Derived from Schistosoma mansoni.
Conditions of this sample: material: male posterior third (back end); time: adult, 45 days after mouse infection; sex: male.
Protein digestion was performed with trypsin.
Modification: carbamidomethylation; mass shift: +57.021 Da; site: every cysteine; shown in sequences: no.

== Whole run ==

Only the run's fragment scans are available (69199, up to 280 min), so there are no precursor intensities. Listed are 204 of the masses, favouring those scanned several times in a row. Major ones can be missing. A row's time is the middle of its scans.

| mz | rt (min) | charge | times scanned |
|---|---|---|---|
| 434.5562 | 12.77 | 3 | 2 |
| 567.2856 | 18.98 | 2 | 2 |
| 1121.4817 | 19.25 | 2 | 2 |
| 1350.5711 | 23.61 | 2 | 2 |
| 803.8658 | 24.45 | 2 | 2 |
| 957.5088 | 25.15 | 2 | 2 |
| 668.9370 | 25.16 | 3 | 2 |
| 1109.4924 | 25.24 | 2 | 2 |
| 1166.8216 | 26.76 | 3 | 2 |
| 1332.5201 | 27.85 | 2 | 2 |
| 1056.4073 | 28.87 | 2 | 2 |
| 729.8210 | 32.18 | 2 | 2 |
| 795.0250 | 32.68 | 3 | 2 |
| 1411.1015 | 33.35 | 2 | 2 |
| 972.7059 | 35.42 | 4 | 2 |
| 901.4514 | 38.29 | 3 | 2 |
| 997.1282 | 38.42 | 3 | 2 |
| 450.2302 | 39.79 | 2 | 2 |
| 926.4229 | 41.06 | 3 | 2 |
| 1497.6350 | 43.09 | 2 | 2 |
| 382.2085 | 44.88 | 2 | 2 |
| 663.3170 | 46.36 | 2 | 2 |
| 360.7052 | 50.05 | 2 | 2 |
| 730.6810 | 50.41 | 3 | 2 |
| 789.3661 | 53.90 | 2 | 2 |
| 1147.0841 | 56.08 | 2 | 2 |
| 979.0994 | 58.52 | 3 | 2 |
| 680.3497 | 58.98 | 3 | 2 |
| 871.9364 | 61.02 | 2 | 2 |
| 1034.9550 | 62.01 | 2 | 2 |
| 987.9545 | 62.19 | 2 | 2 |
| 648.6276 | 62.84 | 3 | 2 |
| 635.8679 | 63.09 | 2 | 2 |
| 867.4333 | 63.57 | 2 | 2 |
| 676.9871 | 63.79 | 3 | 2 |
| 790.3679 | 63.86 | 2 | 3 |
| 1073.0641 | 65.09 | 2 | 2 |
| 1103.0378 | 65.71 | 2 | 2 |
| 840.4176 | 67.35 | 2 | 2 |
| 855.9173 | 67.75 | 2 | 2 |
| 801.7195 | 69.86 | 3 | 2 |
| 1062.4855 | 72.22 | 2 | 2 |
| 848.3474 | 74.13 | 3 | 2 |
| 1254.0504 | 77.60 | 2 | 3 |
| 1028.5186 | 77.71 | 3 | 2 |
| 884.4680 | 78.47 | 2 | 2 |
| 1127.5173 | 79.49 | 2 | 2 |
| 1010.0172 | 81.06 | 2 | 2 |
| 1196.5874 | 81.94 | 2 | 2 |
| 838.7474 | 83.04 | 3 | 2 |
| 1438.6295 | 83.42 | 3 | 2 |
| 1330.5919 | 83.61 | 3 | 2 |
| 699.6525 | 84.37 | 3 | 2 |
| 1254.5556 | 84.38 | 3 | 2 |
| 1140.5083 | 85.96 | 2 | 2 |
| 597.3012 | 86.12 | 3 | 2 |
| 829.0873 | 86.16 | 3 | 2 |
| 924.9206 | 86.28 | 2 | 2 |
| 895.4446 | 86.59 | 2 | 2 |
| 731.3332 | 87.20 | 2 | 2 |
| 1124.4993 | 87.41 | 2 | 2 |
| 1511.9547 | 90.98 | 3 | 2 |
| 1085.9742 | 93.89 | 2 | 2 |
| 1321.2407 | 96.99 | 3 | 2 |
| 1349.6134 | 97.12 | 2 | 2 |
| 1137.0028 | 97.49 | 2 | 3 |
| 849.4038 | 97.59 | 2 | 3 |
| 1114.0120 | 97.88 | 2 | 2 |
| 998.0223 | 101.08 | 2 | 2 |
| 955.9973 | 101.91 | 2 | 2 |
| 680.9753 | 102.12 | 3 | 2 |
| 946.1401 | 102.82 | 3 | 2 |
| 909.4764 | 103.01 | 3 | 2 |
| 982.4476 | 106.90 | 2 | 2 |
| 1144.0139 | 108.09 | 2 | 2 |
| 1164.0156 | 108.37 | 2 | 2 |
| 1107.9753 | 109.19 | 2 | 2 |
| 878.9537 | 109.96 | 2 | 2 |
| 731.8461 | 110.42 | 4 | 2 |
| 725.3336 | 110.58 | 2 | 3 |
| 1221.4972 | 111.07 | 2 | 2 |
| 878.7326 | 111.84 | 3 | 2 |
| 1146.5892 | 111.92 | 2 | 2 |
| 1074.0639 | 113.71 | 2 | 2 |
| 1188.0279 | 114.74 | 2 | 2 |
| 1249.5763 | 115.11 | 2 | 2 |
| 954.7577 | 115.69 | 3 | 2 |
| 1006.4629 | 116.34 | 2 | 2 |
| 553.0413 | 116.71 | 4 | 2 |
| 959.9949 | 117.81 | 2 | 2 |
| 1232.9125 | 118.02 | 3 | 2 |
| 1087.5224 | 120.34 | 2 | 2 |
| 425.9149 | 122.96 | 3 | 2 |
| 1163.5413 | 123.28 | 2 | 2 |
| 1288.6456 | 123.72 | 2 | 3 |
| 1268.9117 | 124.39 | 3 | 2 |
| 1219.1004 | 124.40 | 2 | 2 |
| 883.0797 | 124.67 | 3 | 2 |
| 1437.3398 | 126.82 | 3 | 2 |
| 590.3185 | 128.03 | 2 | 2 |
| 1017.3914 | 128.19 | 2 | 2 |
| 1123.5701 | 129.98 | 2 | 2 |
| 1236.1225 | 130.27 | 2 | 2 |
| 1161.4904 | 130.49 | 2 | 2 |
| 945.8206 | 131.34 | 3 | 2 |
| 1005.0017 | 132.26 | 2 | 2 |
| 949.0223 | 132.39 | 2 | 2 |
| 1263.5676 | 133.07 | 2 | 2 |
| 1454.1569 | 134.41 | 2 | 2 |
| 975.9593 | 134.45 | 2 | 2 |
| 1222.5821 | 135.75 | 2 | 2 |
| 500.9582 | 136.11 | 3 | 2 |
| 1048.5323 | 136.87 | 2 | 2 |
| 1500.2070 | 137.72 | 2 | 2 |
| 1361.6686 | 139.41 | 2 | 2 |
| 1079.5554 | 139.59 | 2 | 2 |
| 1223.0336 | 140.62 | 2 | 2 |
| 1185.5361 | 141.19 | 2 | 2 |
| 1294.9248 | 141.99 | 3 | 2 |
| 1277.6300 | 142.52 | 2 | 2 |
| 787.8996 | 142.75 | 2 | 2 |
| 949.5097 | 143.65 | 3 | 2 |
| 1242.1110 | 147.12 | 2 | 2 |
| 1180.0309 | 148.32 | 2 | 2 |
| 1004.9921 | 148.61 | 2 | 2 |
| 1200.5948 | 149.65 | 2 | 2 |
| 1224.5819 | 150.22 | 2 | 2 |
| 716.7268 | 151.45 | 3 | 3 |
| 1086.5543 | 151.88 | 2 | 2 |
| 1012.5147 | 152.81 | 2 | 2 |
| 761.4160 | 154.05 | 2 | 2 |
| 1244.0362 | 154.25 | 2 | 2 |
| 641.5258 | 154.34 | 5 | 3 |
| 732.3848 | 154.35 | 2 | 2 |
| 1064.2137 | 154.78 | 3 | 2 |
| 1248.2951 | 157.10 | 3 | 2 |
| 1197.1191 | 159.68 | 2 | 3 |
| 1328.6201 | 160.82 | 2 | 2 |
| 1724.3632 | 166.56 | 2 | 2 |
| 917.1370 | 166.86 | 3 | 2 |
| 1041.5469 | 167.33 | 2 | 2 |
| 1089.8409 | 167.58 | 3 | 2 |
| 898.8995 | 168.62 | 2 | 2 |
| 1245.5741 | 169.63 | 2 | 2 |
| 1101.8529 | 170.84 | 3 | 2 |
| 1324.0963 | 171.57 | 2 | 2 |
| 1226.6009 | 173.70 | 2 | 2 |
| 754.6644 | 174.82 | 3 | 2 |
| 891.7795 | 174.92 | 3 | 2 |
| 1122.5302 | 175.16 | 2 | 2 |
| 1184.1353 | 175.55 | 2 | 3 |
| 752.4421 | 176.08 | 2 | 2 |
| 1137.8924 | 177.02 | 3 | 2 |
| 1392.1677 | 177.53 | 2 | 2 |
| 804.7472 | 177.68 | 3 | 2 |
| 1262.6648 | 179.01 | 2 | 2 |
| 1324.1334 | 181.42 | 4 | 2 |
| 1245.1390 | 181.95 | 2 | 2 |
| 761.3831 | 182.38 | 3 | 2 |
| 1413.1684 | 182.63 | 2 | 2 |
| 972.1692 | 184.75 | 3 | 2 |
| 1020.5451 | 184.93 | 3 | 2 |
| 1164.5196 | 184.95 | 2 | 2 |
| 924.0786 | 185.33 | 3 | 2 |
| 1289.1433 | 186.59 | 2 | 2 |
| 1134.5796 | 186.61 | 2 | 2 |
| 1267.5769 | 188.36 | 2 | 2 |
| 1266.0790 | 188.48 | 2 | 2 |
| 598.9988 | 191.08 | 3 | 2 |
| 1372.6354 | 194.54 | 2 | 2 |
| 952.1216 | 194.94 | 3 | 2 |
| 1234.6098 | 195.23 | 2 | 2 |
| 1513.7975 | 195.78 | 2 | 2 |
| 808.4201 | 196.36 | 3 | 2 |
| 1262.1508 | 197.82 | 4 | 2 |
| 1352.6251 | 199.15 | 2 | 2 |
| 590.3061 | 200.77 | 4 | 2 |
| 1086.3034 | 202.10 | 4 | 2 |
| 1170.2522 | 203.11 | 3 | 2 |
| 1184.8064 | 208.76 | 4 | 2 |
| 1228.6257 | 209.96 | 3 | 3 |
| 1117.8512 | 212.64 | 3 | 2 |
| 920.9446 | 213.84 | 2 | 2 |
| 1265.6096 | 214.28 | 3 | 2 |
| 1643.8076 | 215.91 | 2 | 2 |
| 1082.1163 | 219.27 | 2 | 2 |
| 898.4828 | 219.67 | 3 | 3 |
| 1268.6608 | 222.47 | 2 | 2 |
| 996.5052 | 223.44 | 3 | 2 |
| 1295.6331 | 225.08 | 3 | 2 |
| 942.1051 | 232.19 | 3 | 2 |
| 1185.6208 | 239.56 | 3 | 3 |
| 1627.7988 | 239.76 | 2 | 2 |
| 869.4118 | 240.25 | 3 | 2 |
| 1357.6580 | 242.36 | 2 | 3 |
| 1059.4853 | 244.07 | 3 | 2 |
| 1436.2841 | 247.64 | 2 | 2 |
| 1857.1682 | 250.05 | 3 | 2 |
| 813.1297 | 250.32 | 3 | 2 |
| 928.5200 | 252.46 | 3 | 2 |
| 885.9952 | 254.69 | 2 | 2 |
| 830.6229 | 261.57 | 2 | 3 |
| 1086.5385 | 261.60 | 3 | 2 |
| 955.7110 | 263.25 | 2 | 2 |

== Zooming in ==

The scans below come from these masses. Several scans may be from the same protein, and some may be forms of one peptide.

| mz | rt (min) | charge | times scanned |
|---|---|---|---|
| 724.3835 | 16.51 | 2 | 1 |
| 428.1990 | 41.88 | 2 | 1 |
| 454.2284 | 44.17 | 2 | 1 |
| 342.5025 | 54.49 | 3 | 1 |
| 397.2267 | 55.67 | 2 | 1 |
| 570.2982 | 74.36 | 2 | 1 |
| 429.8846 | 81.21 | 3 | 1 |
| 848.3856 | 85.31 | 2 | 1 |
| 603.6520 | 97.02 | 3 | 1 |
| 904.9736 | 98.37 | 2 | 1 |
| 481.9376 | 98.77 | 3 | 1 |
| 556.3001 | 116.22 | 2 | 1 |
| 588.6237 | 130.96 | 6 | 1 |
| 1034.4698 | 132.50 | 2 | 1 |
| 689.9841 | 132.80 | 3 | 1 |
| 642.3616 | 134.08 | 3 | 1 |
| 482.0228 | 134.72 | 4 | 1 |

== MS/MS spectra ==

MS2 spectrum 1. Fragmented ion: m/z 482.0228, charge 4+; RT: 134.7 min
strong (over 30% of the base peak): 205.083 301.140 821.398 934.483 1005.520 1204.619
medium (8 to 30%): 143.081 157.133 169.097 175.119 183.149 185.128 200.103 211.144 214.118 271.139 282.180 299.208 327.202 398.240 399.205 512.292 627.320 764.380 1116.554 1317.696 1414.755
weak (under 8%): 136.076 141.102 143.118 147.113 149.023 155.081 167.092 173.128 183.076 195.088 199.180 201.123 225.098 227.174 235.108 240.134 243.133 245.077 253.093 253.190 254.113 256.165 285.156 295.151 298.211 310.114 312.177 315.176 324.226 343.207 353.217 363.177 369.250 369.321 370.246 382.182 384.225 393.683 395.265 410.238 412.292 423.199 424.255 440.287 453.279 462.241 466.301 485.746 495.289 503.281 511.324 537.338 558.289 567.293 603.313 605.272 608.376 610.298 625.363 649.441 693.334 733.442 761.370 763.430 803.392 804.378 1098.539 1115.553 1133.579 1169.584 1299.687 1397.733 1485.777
Assigned peaks: {"y1": 175.119, "y2": 312.177, "y3": 399.205, "y4": 512.292, "y5": 627.320, "y6": 764.380, "y7": 821.398, "y8": 934.483, "y9": 1005.520, "y10": 1133.579, "y10²⁺": 567.293, "y11": 1204.619, "y12": 1317.696, "y13": 1414.755, "y14": 1485.777, "b2": 143.081, "b3": 214.118, "b4": 327.202, "b5": 440.287, "b6": 511.324, "b7": 608.376, "y2-NH3": 295.151, "y3-NH3": 382.182, "y5-NH3": 610.298, "y7-H2O": 803.392, "y7-NH3": 804.378, "y10-NH3": 1116.554, "y10-H2O²⁺": 558.289, "y12-H2O": 1299.687, "y13-NH3": 1397.733, "a4": 299.208, "a5": 412.292, "int AP-CO": 141.102, "int AL-CO": 157.133, "int GH-CO": 167.092, "int AP": 169.097, "int LS-CO": 173.128, "int PL-CO": 183.149, "int AL": 185.128, "int GH": 195.088, "int LI-CO": 199.180, "int AQ": 200.103, "int LS": 201.123, "int PL": 211.144, "int SH": 225.098, "int LI": 227.174, "int HD": 253.093, "int AAL": 256.165, "int AQA": 271.139, "int IAP": 282.180, "int ALI": 298.211, "int GHD": 310.114, "int APLA": 353.217, "int AALI": 369.250, "int LAQA": 384.225, "int LIAP": 395.265, "int PLAQ": 410.238, "int LGHD": 423.199}
Proposed peptide: AAALIAPLAQALGHDLSHR [99%]

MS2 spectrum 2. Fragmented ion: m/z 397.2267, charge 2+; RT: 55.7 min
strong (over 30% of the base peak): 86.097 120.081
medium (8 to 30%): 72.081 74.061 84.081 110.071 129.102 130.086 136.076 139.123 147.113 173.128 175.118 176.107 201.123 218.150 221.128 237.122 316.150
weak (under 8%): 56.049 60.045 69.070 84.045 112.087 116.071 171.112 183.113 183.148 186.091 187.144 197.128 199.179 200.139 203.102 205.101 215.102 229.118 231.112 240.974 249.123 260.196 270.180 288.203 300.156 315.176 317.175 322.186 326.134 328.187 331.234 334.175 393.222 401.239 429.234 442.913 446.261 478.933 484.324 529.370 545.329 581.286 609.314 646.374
Assigned peaks: {"y1": 147.113, "y2": 218.150, "y3": 331.234, "y4": 446.261, "y5": 545.329, "y6": 646.374, "b2": 249.123, "y1-H2O": 129.102, "y1-NH3": 130.086, "y2-H2O": 200.139, "y2-NH3": 201.123, "y4-NH3": 429.234, "y6-NH3²⁺": 315.176, "b2-H2O": 231.112, "a2": 221.128, "int VD": 215.102, "int DI": 229.118, "int DIA": 300.156, "int TVD": 316.150, "int VDI": 328.187, "Imm-V": 72.081, "Imm-T": 74.061, "Imm-K-NH3": 84.081, "Imm-L/I": 86.097, "Imm-F": 120.081}
Proposed peptide: FTVDIAK [99%]

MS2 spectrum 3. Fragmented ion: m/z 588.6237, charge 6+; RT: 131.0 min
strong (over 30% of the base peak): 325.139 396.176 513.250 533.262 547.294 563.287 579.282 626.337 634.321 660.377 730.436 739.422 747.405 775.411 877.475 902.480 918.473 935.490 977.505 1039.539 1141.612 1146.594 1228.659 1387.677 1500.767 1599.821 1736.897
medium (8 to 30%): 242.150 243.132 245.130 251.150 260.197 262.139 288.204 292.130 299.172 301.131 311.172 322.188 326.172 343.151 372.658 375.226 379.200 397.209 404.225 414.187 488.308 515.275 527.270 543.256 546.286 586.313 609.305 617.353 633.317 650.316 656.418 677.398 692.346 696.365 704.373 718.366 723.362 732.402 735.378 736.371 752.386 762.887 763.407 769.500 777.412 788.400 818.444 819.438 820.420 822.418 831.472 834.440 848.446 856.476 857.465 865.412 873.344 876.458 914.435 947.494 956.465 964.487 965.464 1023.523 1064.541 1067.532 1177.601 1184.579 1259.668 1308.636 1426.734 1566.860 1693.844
Assigned peaks: {"y4": 513.250, "y5": 626.337, "y6": 739.422, "y7": 902.480, "y8": 1039.539, "y13³⁺": 546.286, "y14": 1693.844, "b3": 299.172, "y5-NH3": 609.305}
Proposed peptide: INATNM[Oxidation]GDDTALHLAAAHGHFDVVHYLLNSHR [90%]
Probable co-eluting peptide: ISTTDLGPAFR, 2+, precursor 589.31. Ions: y2 322.188, y5 547.294, y6 660.377, y7 775.411, y8 876.458, y9 977.505, y10 1064.541

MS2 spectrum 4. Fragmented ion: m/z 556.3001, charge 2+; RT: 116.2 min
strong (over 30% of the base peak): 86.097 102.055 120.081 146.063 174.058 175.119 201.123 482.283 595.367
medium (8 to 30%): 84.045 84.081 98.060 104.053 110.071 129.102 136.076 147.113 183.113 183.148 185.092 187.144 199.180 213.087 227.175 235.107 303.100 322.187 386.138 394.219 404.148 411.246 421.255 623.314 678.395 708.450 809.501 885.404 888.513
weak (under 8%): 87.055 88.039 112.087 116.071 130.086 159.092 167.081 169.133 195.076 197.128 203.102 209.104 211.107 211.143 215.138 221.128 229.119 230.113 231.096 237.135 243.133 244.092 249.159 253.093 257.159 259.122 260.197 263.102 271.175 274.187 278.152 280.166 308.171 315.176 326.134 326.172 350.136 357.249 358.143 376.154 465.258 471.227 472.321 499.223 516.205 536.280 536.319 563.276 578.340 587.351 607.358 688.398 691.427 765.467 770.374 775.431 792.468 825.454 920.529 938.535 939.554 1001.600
Assigned peaks: {"y1": 175.119, "y2": 274.187, "y3": 411.246, "y4": 482.283, "y5": 595.367, "y6": 708.450, "y7": 809.501, "y8": 938.535, "b1": 174.058, "b2": 303.100, "b3": 404.148, "y2-NH3": 257.159, "y3-NH3": 394.219, "y4-NH3": 465.258, "y5-NH3": 578.340, "y6-NH3": 691.427, "y7-NH3": 792.468, "y8-H2O": 920.529, "b3-H2O": 386.138, "b4-H2O": 499.223, "a1": 146.063, "a3": 376.154, "int TI-CO": 187.144, "int TI-H2O": 197.128, "int II-CO": 199.180, "int ET-CO": 203.102, "int AH": 209.104, "int ET-H2O": 213.087, "int TI": 215.138, "int II": 227.175, "int ET": 231.096, "int HV": 237.135, "int AHV": 308.171, "int IAH": 322.187, "int IAHV": 421.255, "Imm-E-H2O": 84.045, "Imm-L/I": 86.097, "Imm-E": 102.055, "Imm-M": 104.053, "Imm-H": 110.071, "Imm-R-NH3": 112.087}
Proposed peptide: [Acetyl]-METIIAHVR [99%]

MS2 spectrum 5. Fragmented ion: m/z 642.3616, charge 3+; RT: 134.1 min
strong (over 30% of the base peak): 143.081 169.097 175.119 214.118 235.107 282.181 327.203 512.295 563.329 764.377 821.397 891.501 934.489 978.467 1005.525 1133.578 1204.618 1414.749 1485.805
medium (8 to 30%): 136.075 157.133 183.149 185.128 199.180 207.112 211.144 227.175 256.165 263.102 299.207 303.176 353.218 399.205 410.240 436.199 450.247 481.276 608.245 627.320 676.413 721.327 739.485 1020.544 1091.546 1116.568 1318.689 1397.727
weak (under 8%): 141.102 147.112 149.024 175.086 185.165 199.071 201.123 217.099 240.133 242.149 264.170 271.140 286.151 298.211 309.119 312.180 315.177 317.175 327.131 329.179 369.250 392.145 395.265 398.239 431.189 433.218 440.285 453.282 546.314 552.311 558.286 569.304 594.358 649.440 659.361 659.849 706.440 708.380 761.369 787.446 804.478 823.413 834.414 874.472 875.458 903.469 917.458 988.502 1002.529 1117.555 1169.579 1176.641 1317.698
Same neutral mass as scan 1, at another charge. Shared peaks include scan 1's y7, y8, y9, y10, y11, y12, y13 and y14.
Assigned peaks: {"y1": 175.119, "y2": 312.180, "y3": 399.205, "y4": 512.295, "y5": 627.320, "y6": 764.377, "y7": 821.397, "y8": 934.489, "y9": 1005.525, "y10": 1133.578, "y11": 1204.618, "y12": 1317.698, "y12²⁺": 659.361, "y13": 1414.749, "y14": 1485.805, "b2": 143.081, "b3": 214.118, "b4": 327.203, "b5": 440.285, "y8-NH3": 917.458, "y9-NH3": 988.502, "y10-NH3": 1116.568, "y10-H2O²⁺": 558.286, "y13-NH3": 1397.727, "a4": 299.207, "int AP-CO": 141.102, "int AL-CO": 157.133, "int AP": 169.097, "int PL-CO": 183.149, "int AL": 185.128, "int LI-CO": 199.180, "int LS": 201.123, "int PL": 211.144, "int LI": 227.175, "int ALG": 242.149, "int AAL": 256.165, "int AQA": 271.140, "int IAP": 282.181, "int ALI": 298.211, "int APLA": 353.218, "int AALI": 369.250, "int LIAP": 395.265, "int PLAQ": 410.240, "int PLAQA": 481.276, "int PLAQAL": 594.358}
Proposed peptide: AAALIAPLAQALGHDLSHR [99%]

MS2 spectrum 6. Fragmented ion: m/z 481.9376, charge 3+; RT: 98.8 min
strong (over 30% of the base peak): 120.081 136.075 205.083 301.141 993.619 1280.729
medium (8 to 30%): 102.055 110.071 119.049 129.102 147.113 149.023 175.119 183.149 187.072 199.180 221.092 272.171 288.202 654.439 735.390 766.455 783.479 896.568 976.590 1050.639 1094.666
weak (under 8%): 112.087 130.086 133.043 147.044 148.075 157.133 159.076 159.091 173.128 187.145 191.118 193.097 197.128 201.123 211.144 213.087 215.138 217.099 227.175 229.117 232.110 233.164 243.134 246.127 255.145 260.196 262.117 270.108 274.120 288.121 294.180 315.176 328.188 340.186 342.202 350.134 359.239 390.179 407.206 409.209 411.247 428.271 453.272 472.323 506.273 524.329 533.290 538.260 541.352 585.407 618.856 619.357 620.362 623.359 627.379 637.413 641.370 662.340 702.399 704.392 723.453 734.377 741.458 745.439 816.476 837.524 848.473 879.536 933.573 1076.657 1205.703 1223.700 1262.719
Assigned peaks: {"y1": 175.119, "y2": 272.171, "y3": 428.271, "y4": 541.352, "y5": 654.439, "y6": 783.479, "y7": 896.568, "y8": 993.619, "y9": 1094.666, "y10": 1223.700, "y11": 1280.729, "b2": 221.092, "b3": 350.134, "y2-NH3": 255.145, "y3-NH3": 411.247, "y4-NH3": 524.329, "y5-NH3": 637.413, "y6-NH3": 766.455, "y7-NH3": 879.536, "y8-NH3": 976.590, "y9-H2O": 1076.657, "y10-H2O": 1205.703, "y11-H2O": 1262.719, "a2": 193.097, "int GE-CO": 159.076, "int PL-CO": 183.149, "int GE": 187.072, "int LI-CO": 199.180, "int PL": 211.144, "int LE-CO": 215.138, "int LI": 227.175, "int LE": 243.134, "int GET-H2O": 270.108, "int GET": 288.121, "int PLE": 340.186, "int PLEL": 453.272, "Imm-E": 102.055, "Imm-R-NH3": 112.087, "Imm-Y": 136.075}
Proposed peptide: YGETPLELIRPR [99%]

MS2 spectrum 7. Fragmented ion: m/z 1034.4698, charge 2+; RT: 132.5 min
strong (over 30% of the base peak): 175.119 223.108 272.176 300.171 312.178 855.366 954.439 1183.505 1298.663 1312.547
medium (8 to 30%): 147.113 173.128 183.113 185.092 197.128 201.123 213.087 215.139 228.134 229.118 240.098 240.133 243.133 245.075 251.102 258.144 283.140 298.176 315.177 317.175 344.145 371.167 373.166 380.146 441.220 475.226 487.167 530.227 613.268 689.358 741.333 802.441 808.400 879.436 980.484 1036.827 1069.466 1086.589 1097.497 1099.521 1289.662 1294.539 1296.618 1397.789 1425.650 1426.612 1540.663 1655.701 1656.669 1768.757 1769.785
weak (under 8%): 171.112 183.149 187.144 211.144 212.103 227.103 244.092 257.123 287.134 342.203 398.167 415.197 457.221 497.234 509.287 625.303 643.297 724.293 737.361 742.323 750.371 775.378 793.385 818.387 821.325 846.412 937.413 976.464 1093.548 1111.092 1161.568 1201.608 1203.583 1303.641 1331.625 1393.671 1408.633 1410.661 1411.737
Assigned peaks: {"y1": 175.119, "y2": 312.178, "y3": 441.220, "y5": 613.268, "y6": 741.333, "y7": 855.366, "y8": 954.439, "y9": 1069.466, "y10": 1183.505, "y11": 1312.547, "y12": 1425.650, "y13": 1540.663, "y14": 1655.701, "y15": 1768.757, "b2": 300.171, "y6-NH3": 724.293, "y8-NH3": 937.413, "y11-H2O": 1294.539, "b5-H2O": 625.303, "a2": 272.176, "int LD-CO": 201.123, "int IE-CO": 215.139, "int LD": 229.118, "int IE": 243.133, "int EN": 244.092, "int DE": 245.075, "int LDD": 344.145, "int WLD": 415.197, "int WLDD": 530.227}
Proposed peptide: LWLDDIENDVNQGDEHR [99%]

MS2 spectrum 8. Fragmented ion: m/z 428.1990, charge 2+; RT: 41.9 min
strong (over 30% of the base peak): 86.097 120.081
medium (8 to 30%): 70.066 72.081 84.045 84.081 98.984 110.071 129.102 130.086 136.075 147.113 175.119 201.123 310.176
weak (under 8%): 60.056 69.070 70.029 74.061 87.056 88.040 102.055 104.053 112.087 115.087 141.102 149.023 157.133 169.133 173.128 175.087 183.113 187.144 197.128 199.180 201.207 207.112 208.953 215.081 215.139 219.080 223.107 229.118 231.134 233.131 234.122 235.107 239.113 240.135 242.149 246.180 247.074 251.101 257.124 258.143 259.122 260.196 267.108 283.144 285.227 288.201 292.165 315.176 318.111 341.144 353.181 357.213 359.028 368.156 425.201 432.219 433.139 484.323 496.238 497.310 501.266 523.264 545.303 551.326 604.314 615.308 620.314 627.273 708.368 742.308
Assigned peaks: {"y1": 147.113, "y2": 310.176, "y3": 425.201, "y4": 496.238, "y5": 627.273, "y6": 742.308, "b2": 229.118, "y1-H2O": 129.102, "y1-NH3": 130.086, "y2-H2O": 292.165, "a2": 201.123, "int DMA": 318.111, "int DMAD": 433.139, "Imm-K-NH3": 84.081, "Imm-L/I": 86.097, "Imm-D": 88.040, "Imm-M": 104.053, "Imm-Y": 136.075}
Proposed peptide: LDMADYK [99%]

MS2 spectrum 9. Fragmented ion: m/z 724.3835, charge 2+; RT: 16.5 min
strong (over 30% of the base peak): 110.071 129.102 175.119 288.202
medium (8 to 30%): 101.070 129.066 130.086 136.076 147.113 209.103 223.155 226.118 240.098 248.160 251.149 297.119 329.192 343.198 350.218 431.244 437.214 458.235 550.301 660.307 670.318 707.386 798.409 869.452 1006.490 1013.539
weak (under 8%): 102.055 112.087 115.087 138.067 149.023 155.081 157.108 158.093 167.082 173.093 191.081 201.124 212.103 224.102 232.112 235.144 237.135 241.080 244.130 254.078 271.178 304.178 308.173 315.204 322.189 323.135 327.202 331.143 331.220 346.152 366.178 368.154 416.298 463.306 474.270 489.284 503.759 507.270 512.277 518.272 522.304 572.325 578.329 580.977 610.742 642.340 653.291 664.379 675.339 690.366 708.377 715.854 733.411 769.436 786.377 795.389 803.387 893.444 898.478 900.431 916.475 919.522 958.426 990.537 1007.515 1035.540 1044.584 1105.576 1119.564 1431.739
Assigned peaks: {"y1": 175.119, "y3": 329.192, "y4": 458.235, "y6": 670.318, "y7": 798.409, "y8": 869.452, "y9²⁺": 503.759, "y10": 1105.576, "b2": 173.093, "b3": 244.130, "b4": 343.198, "b10": 990.537, "b11": 1119.564, "y1-H2O": 157.108, "y1-NH3": 158.093, "y6-NH3": 653.291, "b2-H2O": 155.081, "b3-H2O": 226.118, "a4": 315.204, "int VHA": 308.173, "Imm-E": 102.055, "Imm-H": 110.071, "Imm-R-NH3": 112.087}
Proposed peptide: ATAVVHAKPDEPGR [99%]
Probable co-eluting peptide: DLDAHETHDIRK, 2+, precursor 725.35. Ions: y1 147.113, y3 416.298, y6 769.436, y7 898.478, y8 1035.540

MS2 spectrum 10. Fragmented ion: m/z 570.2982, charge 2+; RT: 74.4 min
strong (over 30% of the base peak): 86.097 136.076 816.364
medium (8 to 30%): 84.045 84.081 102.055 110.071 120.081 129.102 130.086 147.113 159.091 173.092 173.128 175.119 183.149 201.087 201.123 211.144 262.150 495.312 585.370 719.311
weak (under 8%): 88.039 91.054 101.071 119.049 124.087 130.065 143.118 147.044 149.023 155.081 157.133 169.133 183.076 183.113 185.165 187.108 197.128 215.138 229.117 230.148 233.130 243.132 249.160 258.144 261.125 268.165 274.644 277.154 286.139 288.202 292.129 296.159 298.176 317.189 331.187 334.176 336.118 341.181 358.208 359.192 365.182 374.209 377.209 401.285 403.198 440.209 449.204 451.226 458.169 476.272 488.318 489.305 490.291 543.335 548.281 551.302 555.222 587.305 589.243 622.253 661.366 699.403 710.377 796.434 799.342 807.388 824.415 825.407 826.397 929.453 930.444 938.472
Assigned peaks: {"y1": 175.119, "y2": 262.150, "y6": 719.311, "y7": 816.364, "y8": 929.453, "b2": 211.144, "y7-NH3": 799.342, "a2": 183.149, "int PNMD": 458.169, "int PPNMD": 555.222, "Imm-L/I": 86.097, "Imm-D": 88.039}
Proposed peptide: LPIPPNMDSR [99%]

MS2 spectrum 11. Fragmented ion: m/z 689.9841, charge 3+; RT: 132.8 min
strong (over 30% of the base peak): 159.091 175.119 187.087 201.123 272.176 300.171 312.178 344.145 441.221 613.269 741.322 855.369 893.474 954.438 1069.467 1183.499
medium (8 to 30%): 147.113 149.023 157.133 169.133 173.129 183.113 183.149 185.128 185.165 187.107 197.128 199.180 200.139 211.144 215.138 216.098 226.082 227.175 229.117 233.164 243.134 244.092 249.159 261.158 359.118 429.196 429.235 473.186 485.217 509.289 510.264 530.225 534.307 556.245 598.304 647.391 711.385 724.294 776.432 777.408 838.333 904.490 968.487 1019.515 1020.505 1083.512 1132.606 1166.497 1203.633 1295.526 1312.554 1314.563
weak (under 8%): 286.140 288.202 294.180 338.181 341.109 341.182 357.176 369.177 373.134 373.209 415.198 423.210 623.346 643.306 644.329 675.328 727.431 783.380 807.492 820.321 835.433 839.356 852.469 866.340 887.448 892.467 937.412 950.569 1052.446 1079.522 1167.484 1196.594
Same neutral mass as scan 7, in a different charge state and at about the same time. Recurring here: that scan's y3, y5, y6, y7, y8, y9, y10 and y11.
Assigned peaks: {"y1": 175.119, "y2": 312.178, "y3": 441.221, "y4": 556.245, "y5": 613.269, "y6": 741.322, "y7": 855.369, "y8": 954.438, "y9": 1069.467, "y10": 1183.499, "y11": 1312.554, "b2": 300.171, "b5": 643.306, "y3-H2O": 423.210, "y6-NH3": 724.294, "y8-NH3": 937.412, "y9-NH3": 1052.446, "y11-NH3": 1295.526, "a2": 272.176, "int LD-CO": 201.123, "int IE-CO": 215.138, "int EN-CO": 216.098, "int EN-H2O": 226.082, "int LD": 229.117, "int IE": 243.134, "int EN": 244.092, "int END-H2O": 341.109, "int LDD": 344.145, "int IEN": 357.176, "int END": 359.118, "int WLD": 415.198, "int DDIE": 473.186, "int WLDD": 530.225, "Imm-W": 159.091}
Proposed peptide: LWLDDIENDVNQGDEHR [99%]

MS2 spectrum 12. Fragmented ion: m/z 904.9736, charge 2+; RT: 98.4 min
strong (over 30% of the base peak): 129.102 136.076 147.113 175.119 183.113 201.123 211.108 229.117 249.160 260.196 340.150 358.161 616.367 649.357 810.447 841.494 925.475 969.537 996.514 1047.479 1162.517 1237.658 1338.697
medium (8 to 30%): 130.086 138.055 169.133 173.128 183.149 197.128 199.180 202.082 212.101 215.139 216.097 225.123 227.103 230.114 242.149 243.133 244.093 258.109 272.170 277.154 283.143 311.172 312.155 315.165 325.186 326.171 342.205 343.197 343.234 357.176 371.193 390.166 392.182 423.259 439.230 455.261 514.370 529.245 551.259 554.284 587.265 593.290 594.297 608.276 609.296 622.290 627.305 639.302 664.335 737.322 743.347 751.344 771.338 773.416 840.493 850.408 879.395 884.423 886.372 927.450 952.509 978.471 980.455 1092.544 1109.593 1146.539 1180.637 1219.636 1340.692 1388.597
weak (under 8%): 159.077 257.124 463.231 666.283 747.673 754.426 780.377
Assigned peaks: {"y1": 147.113, "y2": 260.196, "y6": 616.367, "y8": 810.447, "y9": 925.475, "y10": 996.514, "y11": 1109.593, "y12": 1180.637, "y13": 1237.658, "y14": 1338.697, "b2": 229.117, "b3": 358.161, "y1-H2O": 129.102, "y1-NH3": 130.086, "y13-H2O": 1219.636, "b2-H2O": 211.108, "b3-H2O": 340.150, "b5-H2O": 554.284, "a2": 201.123, "int TGA-H2O": 212.101, "int TGA": 230.114, "int GAL": 242.149, "int ADG": 244.093, "int GAE": 258.109, "int VEL": 342.205, "int LTGA": 343.197, "int LADG": 357.176, "int ALAD": 371.193}
Proposed peptide: EVELTGALADGHGAEVLK [99%]

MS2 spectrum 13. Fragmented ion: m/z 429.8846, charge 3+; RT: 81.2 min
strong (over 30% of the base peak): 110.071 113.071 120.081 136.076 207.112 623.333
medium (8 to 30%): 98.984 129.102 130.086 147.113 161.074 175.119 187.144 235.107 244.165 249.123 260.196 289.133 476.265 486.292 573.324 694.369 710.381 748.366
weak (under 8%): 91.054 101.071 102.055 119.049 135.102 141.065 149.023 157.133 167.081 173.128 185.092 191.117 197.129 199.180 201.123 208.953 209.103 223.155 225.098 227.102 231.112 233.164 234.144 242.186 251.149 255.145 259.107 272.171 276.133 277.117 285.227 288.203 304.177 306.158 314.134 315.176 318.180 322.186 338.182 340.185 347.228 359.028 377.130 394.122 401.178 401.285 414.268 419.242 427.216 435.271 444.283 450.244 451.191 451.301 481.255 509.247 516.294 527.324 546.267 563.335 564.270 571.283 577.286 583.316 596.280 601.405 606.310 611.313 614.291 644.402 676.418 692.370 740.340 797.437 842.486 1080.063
Assigned peaks: {"y1": 147.113, "y2": 260.196, "y4": 486.292, "y5": 573.324, "y6": 710.381, "y1-H2O": 129.102, "y1-NH3": 130.086, "y2-H2O": 242.186, "y6-H2O": 692.370, "a2": 161.074, "int SPE": 314.134, "int LHS": 338.182, "int PEL": 340.185, "int SPEL": 427.216, "int HSPE": 451.191, "Imm-E": 102.055, "Imm-H": 110.071, "Imm-F": 120.081}
Proposed peptide: GMEFLHSPELK [99%]
Probable co-eluting peptide: YAFGIMR, 2+, precursor 429.22. Ions: y1 175.119, b2 235.107, y2 306.158, y3 419.242, y4 476.265, y5 623.333, y6 694.369

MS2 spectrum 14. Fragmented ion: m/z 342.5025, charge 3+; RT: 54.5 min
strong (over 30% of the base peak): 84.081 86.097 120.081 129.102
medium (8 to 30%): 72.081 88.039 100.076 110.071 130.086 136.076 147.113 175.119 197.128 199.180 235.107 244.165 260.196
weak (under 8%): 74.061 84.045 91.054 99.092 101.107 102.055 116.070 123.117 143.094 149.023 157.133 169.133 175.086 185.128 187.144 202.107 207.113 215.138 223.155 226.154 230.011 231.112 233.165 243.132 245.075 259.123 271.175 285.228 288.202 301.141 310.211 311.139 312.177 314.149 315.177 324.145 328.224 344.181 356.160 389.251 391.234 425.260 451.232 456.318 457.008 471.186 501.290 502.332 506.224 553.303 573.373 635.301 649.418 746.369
Assigned peaks: {"y1": 147.113, "y1²⁺": 74.061, "y2": 244.165, "y3": 391.234, "y5": 635.301, "b4": 506.224, "y1-H2O": 129.102, "y1-NH3": 130.086, "y2-H2O": 226.154, "y6-NH3": 746.369, "a1": 88.039, "a2": 235.107, "Imm-E-H2O": 84.045, "Imm-K-NH3": 84.081, "Imm-K": 101.107, "Imm-E": 102.055, "Imm-F": 120.081}
Proposed peptide: DFKDEFPK [99%]

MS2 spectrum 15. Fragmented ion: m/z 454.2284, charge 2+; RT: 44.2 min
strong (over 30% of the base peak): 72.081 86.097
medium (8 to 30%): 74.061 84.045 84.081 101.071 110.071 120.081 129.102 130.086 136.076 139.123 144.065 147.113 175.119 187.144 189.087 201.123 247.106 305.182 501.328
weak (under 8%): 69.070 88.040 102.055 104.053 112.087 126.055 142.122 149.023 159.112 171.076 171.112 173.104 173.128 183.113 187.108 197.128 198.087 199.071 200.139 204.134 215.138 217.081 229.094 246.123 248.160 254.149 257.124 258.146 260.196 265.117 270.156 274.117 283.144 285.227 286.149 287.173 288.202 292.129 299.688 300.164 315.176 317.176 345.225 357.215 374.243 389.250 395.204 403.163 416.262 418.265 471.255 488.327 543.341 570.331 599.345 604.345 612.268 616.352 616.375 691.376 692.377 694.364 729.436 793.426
Assigned peaks: {"y1": 147.113, "y2": 248.160, "y3": 305.182, "y4": 418.265, "y5": 604.345, "y6": 691.376, "b2": 217.081, "y1-H2O": 129.102, "y1-NH3": 130.086, "y3-H2O": 287.173, "y4-NH3²⁺": 201.123, "b2-H2O": 199.071, "a1": 88.040, "a2": 189.087, "Imm-T": 74.061, "Imm-K-NH3": 84.081, "Imm-L/I": 86.097}
Proposed peptide: DTSWIGTK [99%]

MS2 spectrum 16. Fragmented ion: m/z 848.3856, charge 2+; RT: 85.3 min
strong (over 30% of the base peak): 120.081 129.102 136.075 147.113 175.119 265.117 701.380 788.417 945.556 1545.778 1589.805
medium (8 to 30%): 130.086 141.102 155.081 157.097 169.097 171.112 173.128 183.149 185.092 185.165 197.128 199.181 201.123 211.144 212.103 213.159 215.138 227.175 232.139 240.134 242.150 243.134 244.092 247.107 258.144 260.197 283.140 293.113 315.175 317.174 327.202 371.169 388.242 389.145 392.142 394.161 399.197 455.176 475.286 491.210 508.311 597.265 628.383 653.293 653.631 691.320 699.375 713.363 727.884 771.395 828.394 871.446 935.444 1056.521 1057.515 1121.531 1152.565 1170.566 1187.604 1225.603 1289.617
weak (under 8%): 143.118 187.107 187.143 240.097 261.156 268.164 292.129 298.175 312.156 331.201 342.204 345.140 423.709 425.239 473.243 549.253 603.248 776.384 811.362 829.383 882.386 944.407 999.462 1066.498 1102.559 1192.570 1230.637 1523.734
Assigned peaks: {"y1": 147.113, "y4": 475.286, "y6": 701.380, "y7": 788.417, "y8": 935.444, "y9": 1121.531, "y10": 1192.570, "y11": 1289.617, "b2": 293.113, "y1-H2O": 129.102, "y1-NH3": 130.086, "y2-NH3": 258.144, "y7-NH3": 771.395, "y8-CH4SO": 871.446, "b3-H2O": 389.145, "a2": 265.117, "int NPA": 283.140, "Imm-Y": 136.075}
Proposed peptide: EYNPAWM[Oxidation]SPESLQK [99%]

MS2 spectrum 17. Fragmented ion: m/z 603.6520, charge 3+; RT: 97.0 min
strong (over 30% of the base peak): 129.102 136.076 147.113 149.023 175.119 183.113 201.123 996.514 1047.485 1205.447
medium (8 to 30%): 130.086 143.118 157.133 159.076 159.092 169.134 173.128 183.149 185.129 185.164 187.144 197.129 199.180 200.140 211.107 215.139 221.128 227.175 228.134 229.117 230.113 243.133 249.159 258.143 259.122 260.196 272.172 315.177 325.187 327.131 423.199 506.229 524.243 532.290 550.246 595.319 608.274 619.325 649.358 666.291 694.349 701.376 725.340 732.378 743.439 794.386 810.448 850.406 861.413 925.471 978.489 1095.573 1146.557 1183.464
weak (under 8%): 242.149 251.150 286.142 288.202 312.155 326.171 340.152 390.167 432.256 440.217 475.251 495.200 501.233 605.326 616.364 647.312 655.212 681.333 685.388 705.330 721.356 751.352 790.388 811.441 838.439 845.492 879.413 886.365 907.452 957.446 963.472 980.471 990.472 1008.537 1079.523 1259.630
Same neutral mass as scan 12, at another charge. Shared peaks include scan 12's b2, y1, y2, y6, y8, y9 and y10.
Assigned peaks: {"y1": 147.113, "y2": 260.196, "y6": 616.364, "y8": 810.448, "y9": 925.471, "y10": 996.514, "y13²⁺": 619.325, "b2": 229.117, "y1-H2O": 129.102, "y1-NH3": 130.086, "y9-H2O": 907.452, "y10-H2O": 978.489, "b2-H2O": 211.107, "b3-H2O": 340.152, "a2": 201.123}
Proposed peptide: EVELTGALADGHGAEVLK [90%]

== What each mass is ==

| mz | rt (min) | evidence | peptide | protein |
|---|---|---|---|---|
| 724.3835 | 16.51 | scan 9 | ATAVVHAKPDEPGR | Dynactin subunit 4 (G4VLH7) |
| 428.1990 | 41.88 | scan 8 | LDMADYK | Protein kinase (A0A3Q0KIA3) |
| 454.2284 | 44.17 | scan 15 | DTSWIGTK | Protein kinase (A0A3Q0KIA3) |
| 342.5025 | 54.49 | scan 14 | DFKDEFPK | Protein kinase (A0A3Q0KIA3) |
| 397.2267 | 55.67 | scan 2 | FTVDIAK | Protein kinase (A0A3Q0KIA3) |
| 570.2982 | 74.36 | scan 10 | LPIPPNMDSR | Protein kinase (A0A3Q0KIA3) |
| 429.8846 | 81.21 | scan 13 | GMEFLHSPELK | Protein kinase (A0A3Q0KIA3) |
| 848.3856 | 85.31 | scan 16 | EYNPAWM[Oxidation]SPESLQK | Protein kinase (A0A3Q0KIA3) |
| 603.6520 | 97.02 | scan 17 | EVELTGALADGHGAEVLK | Protein kinase (A0A3Q0KIA3) |
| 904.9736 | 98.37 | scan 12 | EVELTGALADGHGAEVLK | Protein kinase (A0A3Q0KIA3) |
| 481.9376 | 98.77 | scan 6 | YGETPLELIRPR | Protein kinase (A0A3Q0KIA3) |
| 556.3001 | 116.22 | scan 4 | [Acetyl]-METIIAHVR | Protein kinase (A0A3Q0KIA3) |
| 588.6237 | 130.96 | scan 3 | INATNM[Oxidation]GDDTALHLAAAHGHFDVVHYLLNSHR | Protein kinase (A0A3Q0KIA3) |
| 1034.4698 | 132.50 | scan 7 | LWLDDIENDVNQGDEHR | Protein kinase (A0A3Q0KIA3) |
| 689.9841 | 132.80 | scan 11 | LWLDDIENDVNQGDEHR | Protein kinase (A0A3Q0KIA3) |
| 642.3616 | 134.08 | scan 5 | AAALIAPLAQALGHDLSHR | Protein kinase (A0A3Q0KIA3) |
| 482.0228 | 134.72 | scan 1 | AAALIAPLAQALGHDLSHR | Protein kinase (A0A3Q0KIA3) |

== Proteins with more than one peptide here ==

- Scans 1, 2, 3, 4, 5, 6, 7, 8, 10, 11, 12, 13, 14, 15, 16 and 17: 13 peptides of Protein kinase (A0A3Q0KIA3). These scans cover residues 1-9, 18-34, 60-91, 133-163, 168-175, 195-212, 237-244, 304-321, 370-376, 385-398 and 446-455 of its 491 residues.